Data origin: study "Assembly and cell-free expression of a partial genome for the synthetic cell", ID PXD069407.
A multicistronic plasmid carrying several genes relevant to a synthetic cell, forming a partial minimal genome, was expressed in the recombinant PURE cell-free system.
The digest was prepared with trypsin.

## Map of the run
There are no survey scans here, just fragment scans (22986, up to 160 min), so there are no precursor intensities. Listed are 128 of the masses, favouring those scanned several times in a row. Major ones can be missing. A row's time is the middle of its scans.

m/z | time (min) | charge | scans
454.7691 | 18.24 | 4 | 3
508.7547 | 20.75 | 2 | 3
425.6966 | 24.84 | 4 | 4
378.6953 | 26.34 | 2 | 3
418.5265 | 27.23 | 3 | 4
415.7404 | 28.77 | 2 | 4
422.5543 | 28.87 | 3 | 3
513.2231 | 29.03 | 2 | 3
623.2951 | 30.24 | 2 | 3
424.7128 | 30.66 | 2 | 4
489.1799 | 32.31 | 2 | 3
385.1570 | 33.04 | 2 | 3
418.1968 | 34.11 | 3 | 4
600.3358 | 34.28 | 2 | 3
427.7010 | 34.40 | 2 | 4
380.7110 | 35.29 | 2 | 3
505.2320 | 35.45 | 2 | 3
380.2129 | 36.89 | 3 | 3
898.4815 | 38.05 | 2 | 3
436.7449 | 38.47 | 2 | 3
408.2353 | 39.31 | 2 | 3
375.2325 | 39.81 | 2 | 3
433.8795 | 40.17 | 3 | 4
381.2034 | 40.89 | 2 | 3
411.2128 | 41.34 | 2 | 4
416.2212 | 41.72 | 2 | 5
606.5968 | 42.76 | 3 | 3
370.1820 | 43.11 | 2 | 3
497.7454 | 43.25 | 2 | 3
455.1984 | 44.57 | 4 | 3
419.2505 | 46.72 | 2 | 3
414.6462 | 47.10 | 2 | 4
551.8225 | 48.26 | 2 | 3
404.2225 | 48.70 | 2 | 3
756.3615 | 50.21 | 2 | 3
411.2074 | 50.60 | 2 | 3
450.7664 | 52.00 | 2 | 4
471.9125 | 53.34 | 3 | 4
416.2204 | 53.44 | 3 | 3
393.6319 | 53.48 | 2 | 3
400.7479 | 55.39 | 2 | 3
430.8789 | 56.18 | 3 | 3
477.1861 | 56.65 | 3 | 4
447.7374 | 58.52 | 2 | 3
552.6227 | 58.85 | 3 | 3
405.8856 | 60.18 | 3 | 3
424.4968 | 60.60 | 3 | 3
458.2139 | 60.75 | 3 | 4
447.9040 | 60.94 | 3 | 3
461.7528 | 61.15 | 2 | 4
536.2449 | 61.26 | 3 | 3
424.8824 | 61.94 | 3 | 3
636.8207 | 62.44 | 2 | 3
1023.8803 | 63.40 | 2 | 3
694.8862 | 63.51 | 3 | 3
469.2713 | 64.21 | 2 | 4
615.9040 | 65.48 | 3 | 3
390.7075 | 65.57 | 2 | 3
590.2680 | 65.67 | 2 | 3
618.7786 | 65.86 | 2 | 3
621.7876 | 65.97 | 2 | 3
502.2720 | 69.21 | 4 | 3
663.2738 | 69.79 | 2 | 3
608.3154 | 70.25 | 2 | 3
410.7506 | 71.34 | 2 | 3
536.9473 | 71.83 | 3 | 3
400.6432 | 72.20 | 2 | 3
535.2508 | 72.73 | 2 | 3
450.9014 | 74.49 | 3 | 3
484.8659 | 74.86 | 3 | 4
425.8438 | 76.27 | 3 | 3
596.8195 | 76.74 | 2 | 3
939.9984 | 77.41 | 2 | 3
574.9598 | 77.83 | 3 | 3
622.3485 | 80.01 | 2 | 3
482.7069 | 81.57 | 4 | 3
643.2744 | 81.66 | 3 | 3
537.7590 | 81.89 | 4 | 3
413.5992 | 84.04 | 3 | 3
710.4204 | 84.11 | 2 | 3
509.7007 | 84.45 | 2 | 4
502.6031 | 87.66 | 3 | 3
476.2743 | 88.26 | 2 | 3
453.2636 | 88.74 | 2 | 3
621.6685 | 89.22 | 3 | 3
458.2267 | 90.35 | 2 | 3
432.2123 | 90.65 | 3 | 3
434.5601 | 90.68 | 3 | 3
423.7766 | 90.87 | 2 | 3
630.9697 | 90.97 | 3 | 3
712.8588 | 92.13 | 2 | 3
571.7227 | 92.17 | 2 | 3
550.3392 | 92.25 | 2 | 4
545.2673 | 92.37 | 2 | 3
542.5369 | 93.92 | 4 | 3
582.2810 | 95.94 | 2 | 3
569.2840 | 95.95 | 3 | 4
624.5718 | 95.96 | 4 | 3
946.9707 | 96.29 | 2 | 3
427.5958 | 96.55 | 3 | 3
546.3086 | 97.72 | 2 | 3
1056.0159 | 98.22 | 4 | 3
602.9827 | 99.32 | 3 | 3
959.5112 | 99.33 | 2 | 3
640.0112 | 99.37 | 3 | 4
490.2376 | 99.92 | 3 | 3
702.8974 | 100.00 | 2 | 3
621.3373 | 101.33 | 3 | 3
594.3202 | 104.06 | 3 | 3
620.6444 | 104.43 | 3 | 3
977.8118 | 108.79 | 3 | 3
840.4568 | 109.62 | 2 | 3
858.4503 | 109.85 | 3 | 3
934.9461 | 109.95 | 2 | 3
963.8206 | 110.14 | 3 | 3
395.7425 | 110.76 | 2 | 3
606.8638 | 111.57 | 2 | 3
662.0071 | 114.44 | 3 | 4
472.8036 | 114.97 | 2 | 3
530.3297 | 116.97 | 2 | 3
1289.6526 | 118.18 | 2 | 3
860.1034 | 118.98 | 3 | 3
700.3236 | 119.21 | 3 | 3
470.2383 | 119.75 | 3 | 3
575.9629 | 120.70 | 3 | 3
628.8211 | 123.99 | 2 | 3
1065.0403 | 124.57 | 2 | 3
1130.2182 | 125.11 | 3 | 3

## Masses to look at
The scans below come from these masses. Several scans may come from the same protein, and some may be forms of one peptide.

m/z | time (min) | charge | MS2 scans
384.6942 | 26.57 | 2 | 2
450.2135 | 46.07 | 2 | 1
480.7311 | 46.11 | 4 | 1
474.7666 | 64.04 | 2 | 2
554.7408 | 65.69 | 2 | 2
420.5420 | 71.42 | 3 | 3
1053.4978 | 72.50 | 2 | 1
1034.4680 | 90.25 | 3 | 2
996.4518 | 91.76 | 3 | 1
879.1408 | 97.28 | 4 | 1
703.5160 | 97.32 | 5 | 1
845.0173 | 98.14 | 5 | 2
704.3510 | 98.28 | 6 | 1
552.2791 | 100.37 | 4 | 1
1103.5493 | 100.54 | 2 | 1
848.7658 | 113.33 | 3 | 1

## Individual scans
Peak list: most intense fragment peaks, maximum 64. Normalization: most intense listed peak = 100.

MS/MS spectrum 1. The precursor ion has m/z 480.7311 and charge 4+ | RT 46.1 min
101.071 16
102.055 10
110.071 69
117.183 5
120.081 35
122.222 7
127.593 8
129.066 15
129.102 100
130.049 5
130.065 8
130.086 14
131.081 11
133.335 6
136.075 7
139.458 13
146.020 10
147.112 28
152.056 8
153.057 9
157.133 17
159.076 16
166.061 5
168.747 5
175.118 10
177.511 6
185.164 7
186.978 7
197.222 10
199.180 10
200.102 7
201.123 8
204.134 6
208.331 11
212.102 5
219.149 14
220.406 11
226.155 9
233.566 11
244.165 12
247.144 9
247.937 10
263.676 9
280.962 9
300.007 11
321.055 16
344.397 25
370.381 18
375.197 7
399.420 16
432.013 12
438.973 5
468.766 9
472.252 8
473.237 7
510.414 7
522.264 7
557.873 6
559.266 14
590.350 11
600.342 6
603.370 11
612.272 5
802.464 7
Putative IDs: no reliable match

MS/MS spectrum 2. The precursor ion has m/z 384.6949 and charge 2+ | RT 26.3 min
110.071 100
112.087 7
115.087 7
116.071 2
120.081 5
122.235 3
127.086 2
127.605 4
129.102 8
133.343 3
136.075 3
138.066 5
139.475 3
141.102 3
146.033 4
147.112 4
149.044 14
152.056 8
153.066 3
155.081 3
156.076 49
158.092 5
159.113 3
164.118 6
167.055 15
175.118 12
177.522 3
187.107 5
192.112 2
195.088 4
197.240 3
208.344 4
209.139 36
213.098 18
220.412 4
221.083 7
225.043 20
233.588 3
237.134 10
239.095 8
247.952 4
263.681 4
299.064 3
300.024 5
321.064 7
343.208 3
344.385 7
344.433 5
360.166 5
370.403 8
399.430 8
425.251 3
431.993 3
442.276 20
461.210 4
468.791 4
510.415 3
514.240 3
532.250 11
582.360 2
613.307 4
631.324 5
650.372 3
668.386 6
Putative IDs:
  HVATFGH (0.99)
From: 1-acyl-sn-glycerol-3-phosphate acyltransferase (plsC, P26647, Escherichia coli)
Interpreted peaks:
mz,ion
110.071,immonium H
120.081,immonium F
138.066,y1-H2O+
156.076,y1+
195.088,y2-H2O+
209.139,a2+
213.098,y2+
237.134,b2+
360.166,y3+
461.210,y4+
514.240,y5-H2O+
532.250,y5+
613.307,b6+
631.324,y6+

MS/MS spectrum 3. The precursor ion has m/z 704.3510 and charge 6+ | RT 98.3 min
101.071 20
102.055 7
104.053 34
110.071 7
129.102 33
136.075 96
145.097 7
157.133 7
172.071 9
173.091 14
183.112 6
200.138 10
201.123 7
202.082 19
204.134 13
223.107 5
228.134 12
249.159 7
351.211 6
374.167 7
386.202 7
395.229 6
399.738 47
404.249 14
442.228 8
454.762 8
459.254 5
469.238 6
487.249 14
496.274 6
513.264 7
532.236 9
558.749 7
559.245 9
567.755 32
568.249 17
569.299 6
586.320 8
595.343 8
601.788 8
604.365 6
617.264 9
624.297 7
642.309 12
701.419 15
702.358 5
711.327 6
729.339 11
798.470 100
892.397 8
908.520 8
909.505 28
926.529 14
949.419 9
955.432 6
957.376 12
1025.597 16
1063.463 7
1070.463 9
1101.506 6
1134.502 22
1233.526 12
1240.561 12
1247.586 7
Putative IDs:
  KPTDAESYGNAIYIANHQNNYDMVTASNIVQPPTVTVGK (0.90)
From: 1-acyl-sn-glycerol-3-phosphate acyltransferase (plsC, P26647, Escherichia coli)
Interpreted peaks:
mz,ion
101.071,immonium Q
102.055,immonium E
104.053,immonium M
110.071,immonium H
129.102,y1-H2O+
136.075,immonium Y
145.097,int. TA-CO
172.071,int. GN
173.091,int. TA
183.112,int. VT-H2O
200.138,int. NI-CO
201.123,int. VT
202.082,int. SN
204.134,y2+
228.134,int. NI
351.211,y7++
374.167,int. TASN
386.202,int. ASNI
395.229,int. PPTV
399.738,y8++
404.249,y4+
442.228,b4+
454.762,y9-H2O++
496.274,int. PPTVT
513.264,b5+
532.236,b10++
558.749,b11-H2O++
559.245,b11-NH3++
567.755,b11++
595.343,int. PPTVTV
604.365,y6+
624.297,b12++
642.309,b6+
701.419,y7+
711.327,b7-H2O+
729.339,b7+
798.470,y8+
892.397,b8+
908.520,y9-H2O+
909.505,y9-NH3+
926.529,y9+
949.419,b9+
1025.597,y10+
1063.463,b10+
1101.506,b20++
1134.502,b11+
1240.561,b22++
1247.586,b12+

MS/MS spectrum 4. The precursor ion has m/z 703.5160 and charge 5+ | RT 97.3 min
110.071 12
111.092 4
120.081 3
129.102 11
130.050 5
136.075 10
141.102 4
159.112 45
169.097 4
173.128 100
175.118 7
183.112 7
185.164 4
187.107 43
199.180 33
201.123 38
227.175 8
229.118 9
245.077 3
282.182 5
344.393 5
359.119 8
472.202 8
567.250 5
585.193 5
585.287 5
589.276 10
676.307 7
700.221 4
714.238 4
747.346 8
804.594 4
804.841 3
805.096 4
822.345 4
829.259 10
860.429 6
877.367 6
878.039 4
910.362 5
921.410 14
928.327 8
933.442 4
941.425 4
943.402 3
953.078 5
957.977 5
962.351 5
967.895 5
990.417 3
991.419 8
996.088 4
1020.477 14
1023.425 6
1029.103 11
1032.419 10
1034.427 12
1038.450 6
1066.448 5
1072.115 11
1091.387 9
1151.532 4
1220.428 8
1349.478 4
Putative IDs:
  VSILDENIAHDDKPGLYFHEEYVDMC(gsh)R (0.85)
  something unlisted (0.15)
From: Threonine--tRNA ligase (thrS, Q8XE27, Escherichia coli)
Interpreted peaks:
mz,ion
110.071,immonium H
120.081,immonium F
136.075,immonium Y
159.112,a2+
169.097,b2-H2O+
175.118,y1+
187.107,b2+
282.182,b3-H2O+
359.119,int. DEN
472.202,int. LDEN
714.238,y3+
829.259,y4+
877.367,y19+++
928.327,y5+
953.078,y21+++
996.088,y22+++
1023.425,y14-H2O++
1032.419,y14++
1034.427,y23+++
1072.115,y24+++
1091.387,y6+
1220.428,y7+
1349.478,y8+

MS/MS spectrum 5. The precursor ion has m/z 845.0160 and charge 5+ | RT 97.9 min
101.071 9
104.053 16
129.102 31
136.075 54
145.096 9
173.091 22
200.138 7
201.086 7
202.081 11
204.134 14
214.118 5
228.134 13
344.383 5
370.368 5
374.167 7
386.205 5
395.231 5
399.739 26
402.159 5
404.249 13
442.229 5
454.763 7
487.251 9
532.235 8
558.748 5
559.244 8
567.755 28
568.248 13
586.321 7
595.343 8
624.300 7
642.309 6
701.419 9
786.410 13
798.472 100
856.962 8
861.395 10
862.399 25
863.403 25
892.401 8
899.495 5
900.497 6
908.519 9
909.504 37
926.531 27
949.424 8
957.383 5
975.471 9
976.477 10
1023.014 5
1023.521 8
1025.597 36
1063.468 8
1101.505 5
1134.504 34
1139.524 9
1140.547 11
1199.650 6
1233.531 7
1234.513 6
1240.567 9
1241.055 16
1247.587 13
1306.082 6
Same neutral mass as scan 3, in a different charge state and at about the same time. Recurring here: scan 3's b22++, y2+, y4+, y7+, y8+, y8++, y9+ and y10+.
Putative IDs:
  KPTDAESYGNAIYIANHQNNYDMVTASNIVQPPTVTVGK (0.90)
From: 1-acyl-sn-glycerol-3-phosphate acyltransferase (plsC, P26647, Escherichia coli)
Interpreted peaks:
mz,ion
101.071,immonium Q
104.053,immonium M
129.102,y1-H2O+
136.075,immonium Y
145.096,int. TA-CO
173.091,int. TA
200.138,int. NI-CO
201.086,int. AE
202.081,int. SN
204.134,y2+
228.134,int. NI
374.167,int. TASN
386.205,int. ASNI
395.231,int. PPTV
399.739,y8++
404.249,y4+
442.229,b4+
454.763,y9-H2O++
532.235,b10++
558.748,b11-H2O++
559.244,b11-NH3++
567.755,b11++
595.343,int. PPTVTV
624.300,b12++
642.309,b6+
701.419,y7+
798.472,y8+
892.401,b8+
908.519,y9-H2O+
909.504,y9-NH3+
926.531,y9+
949.424,b9+
1025.597,y10+
1063.468,b10+
1101.505,b20++
1134.504,b11+
1240.567,b22++
1247.587,b12+
1306.082,b23++

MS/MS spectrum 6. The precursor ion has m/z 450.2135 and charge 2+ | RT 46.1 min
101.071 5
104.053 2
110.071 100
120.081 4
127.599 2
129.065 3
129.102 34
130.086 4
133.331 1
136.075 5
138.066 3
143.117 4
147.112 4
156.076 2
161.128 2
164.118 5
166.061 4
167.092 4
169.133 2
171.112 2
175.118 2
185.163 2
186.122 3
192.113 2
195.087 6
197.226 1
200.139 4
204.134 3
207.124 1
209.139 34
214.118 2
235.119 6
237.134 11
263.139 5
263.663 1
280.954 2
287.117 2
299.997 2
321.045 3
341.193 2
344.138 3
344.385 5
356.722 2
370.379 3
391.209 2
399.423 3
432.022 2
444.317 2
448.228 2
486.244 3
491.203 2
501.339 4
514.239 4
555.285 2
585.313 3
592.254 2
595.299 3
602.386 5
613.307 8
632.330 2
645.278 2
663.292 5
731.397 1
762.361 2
Relative to scan 2, this peptide measures about 131.04 Da heavier. Shared peaks include that scan's b2+ and b6+. Shifted by that mass: that scan's y1+ to 287.117 (y2+ here), y2+ to 344.138 (y3+ here), y3+ to 491.203 (y4+ here), y4+ to 592.254 (y5+ here), y5+ to 663.292 (y6+ here).
Putative IDs:
  HVATFGHM (0.90)
From: 1-acyl-sn-glycerol-3-phosphate acyltransferase (plsC, P26647, Escherichia coli)
Interpreted peaks:
mz,ion
104.053,immonium M
110.071,immonium H
120.081,immonium F
143.117,int. VA-CO
167.092,int. GH-CO
171.112,int. VA
195.087,int. GH
209.139,a2+
237.134,b2+
287.117,y2+
344.138,y3+
391.209,b4-H2O+
491.203,y4+
585.313,a6+
592.254,y5+
595.299,b6-H2O+
613.307,b6+
645.278,y6-H2O+
663.292,y6+
762.361,y7+

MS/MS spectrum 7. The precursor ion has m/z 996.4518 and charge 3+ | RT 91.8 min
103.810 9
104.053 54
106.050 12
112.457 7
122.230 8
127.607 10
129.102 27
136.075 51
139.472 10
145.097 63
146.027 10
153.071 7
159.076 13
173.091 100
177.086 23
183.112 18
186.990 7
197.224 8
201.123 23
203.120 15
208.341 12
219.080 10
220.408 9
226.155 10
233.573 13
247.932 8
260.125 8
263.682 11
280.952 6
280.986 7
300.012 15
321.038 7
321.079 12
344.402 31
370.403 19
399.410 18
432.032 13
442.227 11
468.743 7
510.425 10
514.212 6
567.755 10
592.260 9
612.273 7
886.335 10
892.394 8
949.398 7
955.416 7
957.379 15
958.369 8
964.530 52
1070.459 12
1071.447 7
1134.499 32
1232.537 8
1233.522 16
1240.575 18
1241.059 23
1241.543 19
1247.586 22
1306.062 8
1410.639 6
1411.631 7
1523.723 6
Compared with scan 5, the neutral mass is about 1233.71 Da lighter. Shared peaks include scan 5's b4+, b8+, b11+, b11++, b12+, b22++ and b23++.
Putative IDs:
  KPTDAESYGNAIYIANHQNNYDMVTAS (0.90)
From: 1-acyl-sn-glycerol-3-phosphate acyltransferase (plsC, P26647, Escherichia coli)
Interpreted peaks:
mz,ion
104.053,immonium M
106.050,y1+
136.075,immonium Y
159.076,y2-H2O+
177.086,y2+
226.155,b2+
260.125,y3-H2O+
442.227,b4+
514.212,int. PTDAE
567.755,b11++
892.394,b8+
1134.499,b11+
1240.575,b22++
1247.586,b12+
1306.062,b23++
1410.639,b13+
1411.631,b13+ 13C
1523.723,b14+

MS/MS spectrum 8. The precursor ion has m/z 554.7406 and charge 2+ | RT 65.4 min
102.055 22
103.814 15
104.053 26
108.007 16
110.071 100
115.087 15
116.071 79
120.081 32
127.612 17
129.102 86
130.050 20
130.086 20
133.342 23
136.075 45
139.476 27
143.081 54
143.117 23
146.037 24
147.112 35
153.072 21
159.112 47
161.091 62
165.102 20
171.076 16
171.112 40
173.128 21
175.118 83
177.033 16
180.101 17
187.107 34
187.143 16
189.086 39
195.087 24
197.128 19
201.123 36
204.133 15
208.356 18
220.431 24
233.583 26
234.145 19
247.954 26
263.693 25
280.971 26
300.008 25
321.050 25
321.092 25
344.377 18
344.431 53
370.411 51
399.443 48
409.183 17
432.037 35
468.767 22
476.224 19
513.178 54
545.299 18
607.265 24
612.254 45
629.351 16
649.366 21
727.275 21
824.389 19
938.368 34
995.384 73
Putative IDs:
  IGSDEMWDR (0.99)
From: Threonine--tRNA ligase (thrS, Q8XE27, Escherichia coli)
Interpreted peaks:
mz,ion
102.055,immonium E
104.053,immonium M
143.117,a2+
171.112,b2+
175.118,y1+
476.224,y3+
607.265,y4+
938.368,y7+
995.384,y8+

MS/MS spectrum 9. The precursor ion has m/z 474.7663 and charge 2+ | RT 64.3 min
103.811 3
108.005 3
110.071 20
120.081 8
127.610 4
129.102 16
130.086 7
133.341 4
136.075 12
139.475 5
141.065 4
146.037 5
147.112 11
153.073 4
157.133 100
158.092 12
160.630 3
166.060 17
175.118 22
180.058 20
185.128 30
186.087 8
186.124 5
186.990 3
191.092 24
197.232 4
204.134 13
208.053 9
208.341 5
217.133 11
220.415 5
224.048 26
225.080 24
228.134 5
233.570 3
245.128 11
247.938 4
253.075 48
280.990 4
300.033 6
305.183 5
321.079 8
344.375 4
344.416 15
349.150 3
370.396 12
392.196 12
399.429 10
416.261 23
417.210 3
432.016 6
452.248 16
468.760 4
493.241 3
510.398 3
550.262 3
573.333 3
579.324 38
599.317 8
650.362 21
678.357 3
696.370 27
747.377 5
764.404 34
Putative IDs:
  ALNAYLQR (0.99)
From: Threonine--tRNA ligase (thrS, Q8XE27, Escherichia coli)
Interpreted peaks:
mz,ion
136.075,immonium Y
157.133,a2+
158.092,y1-NH3+
175.118,y1+
185.128,b2+
349.150,int. NAY
416.261,y3+
579.324,y4+
650.362,y5+
747.377,y6-NH3+
764.404,y6+

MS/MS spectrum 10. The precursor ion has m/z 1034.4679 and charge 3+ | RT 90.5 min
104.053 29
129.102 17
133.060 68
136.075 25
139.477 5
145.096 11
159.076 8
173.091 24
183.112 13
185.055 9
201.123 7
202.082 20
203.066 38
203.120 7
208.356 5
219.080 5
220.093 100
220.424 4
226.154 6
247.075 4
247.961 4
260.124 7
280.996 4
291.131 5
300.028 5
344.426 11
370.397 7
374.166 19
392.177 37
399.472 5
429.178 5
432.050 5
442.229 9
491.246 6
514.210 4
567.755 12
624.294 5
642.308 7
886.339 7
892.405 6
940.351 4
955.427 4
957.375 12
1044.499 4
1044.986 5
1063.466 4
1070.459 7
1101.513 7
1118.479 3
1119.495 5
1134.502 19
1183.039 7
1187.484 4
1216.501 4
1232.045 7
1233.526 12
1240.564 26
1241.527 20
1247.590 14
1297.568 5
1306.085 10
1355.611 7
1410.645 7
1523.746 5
Relative to scan 7, this peptide measures about 114.05 Da heavier. Shared peaks include scan 7's b8+, b11+, b11++, b12+, b13+, b14+, b22++ and b23++. Moved by the same mass: that scan's y1+ to 220.093 (y2+ here), y2+ to 291.131 (y3+ here).
Putative IDs:
  KPTDAESYGNAIYIANHQNNYDMVTASN (0.99)
From: 1-acyl-sn-glycerol-3-phosphate acyltransferase (plsC, P26647, Escherichia coli)
Interpreted peaks:
mz,ion
104.053,immonium M
133.060,y1+
136.075,immonium Y
145.096,int. TA-CO
159.076,int. AS
173.091,int. TA
183.112,int. VT-H2O
201.123,int. VT
202.082,y2-H2O+
203.066,y2-NH3+
219.080,int. DM-CO
220.093,y2+
226.154,b2+
247.075,int. DM
260.124,int. TAS
291.131,y3+
374.166,y4-H2O+
392.177,y4+
442.229,b4+
491.246,y5+
514.210,int. PTDAE
567.755,b11++
624.294,b12++
642.308,b6+
892.405,b8+
1044.499,b19++
1063.466,b10+
1101.513,b20++
1134.502,b11+
1183.039,b21++
1232.045,b22-NH3++
1240.564,b22++
1247.590,b12+
1297.568,b23-NH3++
1306.085,b23++
1355.611,b24++
1410.645,b13+
1523.746,b14+

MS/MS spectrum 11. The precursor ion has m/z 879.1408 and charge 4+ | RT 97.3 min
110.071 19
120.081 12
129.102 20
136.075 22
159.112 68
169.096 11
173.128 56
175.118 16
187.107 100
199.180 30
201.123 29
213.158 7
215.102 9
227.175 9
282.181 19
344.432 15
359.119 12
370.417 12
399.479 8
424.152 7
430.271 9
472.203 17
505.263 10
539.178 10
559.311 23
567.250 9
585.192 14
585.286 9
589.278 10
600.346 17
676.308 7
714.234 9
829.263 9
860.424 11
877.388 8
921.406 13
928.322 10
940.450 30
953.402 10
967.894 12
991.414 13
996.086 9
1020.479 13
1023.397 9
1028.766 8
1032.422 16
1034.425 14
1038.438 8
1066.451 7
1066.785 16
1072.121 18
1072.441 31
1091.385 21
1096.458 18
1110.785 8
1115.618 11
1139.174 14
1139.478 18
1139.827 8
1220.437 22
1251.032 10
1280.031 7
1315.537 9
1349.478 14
The same neutral mass as scan 4, in a different charge state and at about the same time. The peaks in common include scan 4's y5+, y6+, y7+, y8+, y14++, y22+++, y23+++ and y24+++.
Putative IDs:
  VSILDENIAHDDKPGLYFHEEYVDMC(gsh)R (0.90)
From: Threonine--tRNA ligase (thrS, Q8XE27, Escherichia coli)
Interpreted peaks:
mz,ion
110.071,immonium H
120.081,immonium F
136.075,immonium Y
159.112,a2+
169.096,b2-H2O+
173.128,int. SI-CO
175.118,y1+
187.107,b2+
199.180,int. IL-CO
201.123,int. SI
215.102,int. VD
227.175,int. IL
282.181,b3-H2O+
359.119,int. DEN
472.203,int. LDEN
714.234,y3+
829.263,y4+
928.322,y5+
996.086,y22+++
1023.397,y14-H2O++
1032.422,y14++
1034.425,y23+++
1072.121,y24+++
1091.385,y6+
1096.458,y15++
1220.437,y7+
1280.031,y18++
1315.537,y19++
1349.478,y8+

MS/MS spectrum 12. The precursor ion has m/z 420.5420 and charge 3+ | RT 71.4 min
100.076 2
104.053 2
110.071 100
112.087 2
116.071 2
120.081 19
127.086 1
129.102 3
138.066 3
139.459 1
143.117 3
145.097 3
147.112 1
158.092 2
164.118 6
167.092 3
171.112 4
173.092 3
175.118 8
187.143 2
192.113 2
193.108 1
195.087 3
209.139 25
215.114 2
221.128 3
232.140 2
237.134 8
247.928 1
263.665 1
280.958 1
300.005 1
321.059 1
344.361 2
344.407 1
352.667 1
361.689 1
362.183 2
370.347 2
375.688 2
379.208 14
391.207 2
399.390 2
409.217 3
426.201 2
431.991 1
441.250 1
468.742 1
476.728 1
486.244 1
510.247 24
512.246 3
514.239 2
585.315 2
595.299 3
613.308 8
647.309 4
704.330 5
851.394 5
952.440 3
Compared with scan 6, this peptide measures about 360.19 Da heavier. The peaks in common include scan 6's b2+ and b6+. Shifted by that mass: scan 6's y2+ to 647.309 (y5+ here), y3+ to 704.330 (y6+ here), y4+ to 851.394 (y7+ here), y5+ to 952.440 (y8+ here).
Putative IDs:
  HVATFGHMFGR (0.99)
From: 1-acyl-sn-glycerol-3-phosphate acyltransferase (plsC, P26647, Escherichia coli)
Interpreted peaks:
mz,ion
104.053,immonium M
110.071,immonium H
112.087,immonium R-NH3
120.081,immonium F
143.117,int. VA-CO
145.097,int. AT-CO
158.092,y1-NH3+
167.092,int. GH-CO
171.112,int. VA
173.092,int. AT
175.118,y1+
195.087,int. GH
209.139,a2+
215.114,y2-NH3+
232.140,y2+
237.134,b2+
352.667,y6++
362.183,y3-NH3+
375.688,b7++
379.208,y3+
391.207,b4-H2O+
409.217,b4+
426.201,y7++
476.728,y8++
510.247,y4+
512.246,y9++
585.315,a6+
595.299,b6-H2O+
613.308,b6+
647.309,y5+
704.330,y6+
851.394,y7+
952.440,y8+

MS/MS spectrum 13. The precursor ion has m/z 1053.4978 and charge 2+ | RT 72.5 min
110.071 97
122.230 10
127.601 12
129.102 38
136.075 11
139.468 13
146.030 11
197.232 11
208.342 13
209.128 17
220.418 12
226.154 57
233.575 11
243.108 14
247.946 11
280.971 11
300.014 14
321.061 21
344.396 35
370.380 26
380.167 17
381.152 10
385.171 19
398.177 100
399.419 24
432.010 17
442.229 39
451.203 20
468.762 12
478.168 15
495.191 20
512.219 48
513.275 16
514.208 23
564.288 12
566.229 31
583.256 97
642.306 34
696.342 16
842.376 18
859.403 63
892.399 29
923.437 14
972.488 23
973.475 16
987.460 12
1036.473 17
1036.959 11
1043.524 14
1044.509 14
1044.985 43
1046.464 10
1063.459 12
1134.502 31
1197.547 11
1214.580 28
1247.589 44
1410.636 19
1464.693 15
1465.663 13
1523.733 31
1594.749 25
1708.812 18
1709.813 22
Relative to scan 7, the neutral mass is about 881.35 Da lighter. Recurring here: scan 7's b2+, b4+, b8+, b11+, b12+, b13+ and b14+.
Putative IDs:
  KPTDAESYGNAIYIANHQN (0.99)
From: 1-acyl-sn-glycerol-3-phosphate acyltransferase (plsC, P26647, Escherichia coli)
Interpreted peaks:
mz,ion
110.071,immonium H
136.075,immonium Y
209.128,b2-NH3+
226.154,b2+
243.108,y2-H2O+
380.167,y3-H2O+
381.152,y3-NH3+
385.171,int. PTDA
398.177,y3+
442.229,b4+
451.203,int. ANHQ
495.191,y4-NH3+
512.219,y4+
566.229,y5-NH3+
583.256,y5+
642.306,b6+
696.342,y6+
842.376,y7-NH3+
859.403,y7+
892.399,b8+
923.437,b17++
972.488,y8+
987.460,b18++
1043.524,y9+
1044.985,parent-NH3++
1063.459,b10+
1134.502,b11+
1197.547,y11-NH3+
1214.580,y11+
1247.589,b12+
1410.636,b13+
1464.693,y13+
1523.733,b14+
1708.812,b16+
1709.813,b16+ 13C

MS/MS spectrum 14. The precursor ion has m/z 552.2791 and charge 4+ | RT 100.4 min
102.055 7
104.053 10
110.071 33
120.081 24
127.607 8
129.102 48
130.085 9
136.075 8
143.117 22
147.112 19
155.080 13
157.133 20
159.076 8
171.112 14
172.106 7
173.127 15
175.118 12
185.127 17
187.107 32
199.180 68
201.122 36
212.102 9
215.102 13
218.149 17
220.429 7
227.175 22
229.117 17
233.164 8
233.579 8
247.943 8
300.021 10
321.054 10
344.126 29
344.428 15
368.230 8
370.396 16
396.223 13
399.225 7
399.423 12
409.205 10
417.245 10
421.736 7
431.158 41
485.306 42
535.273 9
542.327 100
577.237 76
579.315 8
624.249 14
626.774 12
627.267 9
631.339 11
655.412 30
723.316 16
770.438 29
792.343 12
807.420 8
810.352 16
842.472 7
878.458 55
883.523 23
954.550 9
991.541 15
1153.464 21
Putative IDs:
  HYDHAVSPMDVALDIGPGLAK (0.99)
From: Threonine--tRNA ligase (thrS, Q8XE27, Escherichia coli)
Interpreted peaks:
mz,ion
104.053,immonium M
110.071,immonium H
129.102,y1-H2O+
130.085,y1-NH3+
136.075,immonium Y
143.117,int. AV-CO
147.112,y1+
155.080,int. GP
157.133,int. AL-CO
171.112,int. AV
185.127,int. AL
187.107,int. VS
201.122,y2-NH3+
212.102,int. GPG
215.102,int. DV
218.149,y2+
229.117,int. LD
344.126,int. PMD
399.225,int. DVAL
431.158,int. SPMD
485.306,y5+
542.327,y6+
577.237,b10++
624.249,b5+
626.774,b11++
655.412,y7+
723.316,b6+
770.438,y8+
792.343,b7-H2O+
810.352,b7+
883.523,y9+
954.550,y10+
1153.464,b10+

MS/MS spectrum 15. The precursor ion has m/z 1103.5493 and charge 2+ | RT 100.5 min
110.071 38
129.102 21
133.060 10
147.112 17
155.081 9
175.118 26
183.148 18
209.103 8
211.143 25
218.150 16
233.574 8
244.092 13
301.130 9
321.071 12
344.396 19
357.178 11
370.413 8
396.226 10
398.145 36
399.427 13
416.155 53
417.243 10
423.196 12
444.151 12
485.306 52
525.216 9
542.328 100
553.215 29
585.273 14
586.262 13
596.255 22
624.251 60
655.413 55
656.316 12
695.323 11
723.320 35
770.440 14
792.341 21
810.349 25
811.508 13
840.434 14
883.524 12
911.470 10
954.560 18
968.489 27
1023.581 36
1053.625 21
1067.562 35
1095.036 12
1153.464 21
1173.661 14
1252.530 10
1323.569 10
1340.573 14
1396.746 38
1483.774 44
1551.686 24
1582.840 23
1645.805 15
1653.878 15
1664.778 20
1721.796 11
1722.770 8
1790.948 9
The same neutral mass as scan 14, at another charge and at about the same time. Recurring here: that scan's y1+, y2+, y5+, y6+, y7+, y8+, y9+ and y10+.
Putative IDs:
  HYDHAVSPMDVALDIGPGLAK (0.99)
From: Threonine--tRNA ligase (thrS, Q8XE27, Escherichia coli)
Interpreted peaks:
mz,ion
110.071,immonium H
129.102,y1-H2O+
147.112,y1+
155.081,int. GP
209.103,int. HA
218.150,y2+
301.130,b2+
398.145,b3-H2O+
416.155,b3+
423.196,int. DHAV
485.306,y5+
525.216,a4+
542.328,y6+
553.215,b4+
596.255,a5+
624.251,b5+
655.413,y7+
695.323,a6+
723.320,b6+
770.440,y8+
792.341,b7-H2O+
810.349,b7+
883.524,y9+
954.560,y10+
1053.625,y11+
1095.036,parent-NH3++
1153.464,b10+
1252.530,b11+
1323.569,b12+
1396.746,y14+
1483.774,y15+
1551.686,b14+
1582.840,y16+
1653.878,y17+
1664.778,b15+
1721.796,b16+
1790.948,y18+

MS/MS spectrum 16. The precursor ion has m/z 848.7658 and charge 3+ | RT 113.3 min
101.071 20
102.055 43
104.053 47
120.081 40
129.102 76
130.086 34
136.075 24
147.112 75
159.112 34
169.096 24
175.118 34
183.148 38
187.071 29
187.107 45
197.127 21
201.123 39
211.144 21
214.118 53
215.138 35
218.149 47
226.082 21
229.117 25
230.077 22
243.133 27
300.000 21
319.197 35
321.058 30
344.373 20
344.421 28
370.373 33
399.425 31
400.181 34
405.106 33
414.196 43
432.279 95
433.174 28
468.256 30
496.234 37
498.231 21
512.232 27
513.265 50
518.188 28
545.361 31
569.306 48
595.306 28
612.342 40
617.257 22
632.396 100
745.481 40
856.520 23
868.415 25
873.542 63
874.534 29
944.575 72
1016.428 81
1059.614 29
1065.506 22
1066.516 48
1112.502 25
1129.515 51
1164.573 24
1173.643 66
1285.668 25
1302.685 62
Putative IDs:
  VNGELVDACDLIENDAQLSIITAK (0.99)
From: Threonine--tRNA ligase (thrS, Q8XE27, Escherichia coli)
Interpreted peaks:
mz,ion
101.071,immonium Q
102.055,immonium E
129.102,y1-H2O+
130.086,y1-NH3+
147.112,y1+
187.071,int. GE
197.127,int. IT-H2O
201.123,y2-NH3+
214.118,b2+
215.138,int. IT
218.149,y2+
229.117,int. DL
230.077,int. ND
243.133,int. EL
319.197,y3+
400.181,b4+
405.106,int. DACD
414.196,int. NGEL
432.279,y4+
496.234,b5-NH3+
513.265,b5+
545.361,y5+
595.306,b6-NH3+
632.396,y6+
745.481,y7+
873.542,y8+
944.575,y9+
1016.428,b10+
1129.515,b11+
1173.643,y11+
1285.668,y12-NH3+
1302.685,y12+

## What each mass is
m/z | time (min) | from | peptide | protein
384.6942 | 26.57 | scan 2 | HVATFGH | plsC
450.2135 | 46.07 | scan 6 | HVATFGHM | plsC
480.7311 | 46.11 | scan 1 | no label | -
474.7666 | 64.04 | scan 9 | ALNAYLQR | thrS
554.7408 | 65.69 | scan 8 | IGSDEMWDR | thrS
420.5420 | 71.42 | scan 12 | HVATFGHMFGR | plsC
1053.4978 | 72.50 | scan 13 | KPTDAESYGNAIYIANHQN | plsC
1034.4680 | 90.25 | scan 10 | KPTDAESYGNAIYIANHQNNYDMVTASN | plsC
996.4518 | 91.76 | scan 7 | KPTDAESYGNAIYIANHQNNYDMVTAS | plsC
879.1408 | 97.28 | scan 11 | VSILDENIAHDDKPGLYFHEEYVDMC(gsh)R | thrS
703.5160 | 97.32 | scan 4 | VSILDENIAHDDKPGLYFHEEYVDMC(gsh)R | thrS
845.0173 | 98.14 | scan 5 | KPTDAESYGNAIYIANHQNNYDMVTASNIVQPPTVTVGK | plsC
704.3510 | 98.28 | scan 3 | KPTDAESYGNAIYIANHQNNYDMVTASNIVQPPTVTVGK | plsC
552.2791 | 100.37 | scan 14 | HYDHAVSPMDVALDIGPGLAK | thrS
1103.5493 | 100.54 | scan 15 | HYDHAVSPMDVALDIGPGLAK | thrS
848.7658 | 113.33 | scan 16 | VNGELVDACDLIENDAQLSIITAK | thrS

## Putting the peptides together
- Scans 2, 3, 5, 6, 7, 10, 12 and 13: 7 peptides of 1-acyl-sn-glycerol-3-phosphate acyltransferase (plsC, P26647, Escherichia coli). These scans cover residues 34-44 and 57-95 of its 245 residues.
- Scans 4, 8, 9, 11, 14, 15 and 16: 5 peptides of Threonine--tRNA ligase (thrS, Q8XE27, Escherichia coli). These scans cover residues 13-33, 40-63, 157-183, 228-235 and 428-436 of its 642 residues.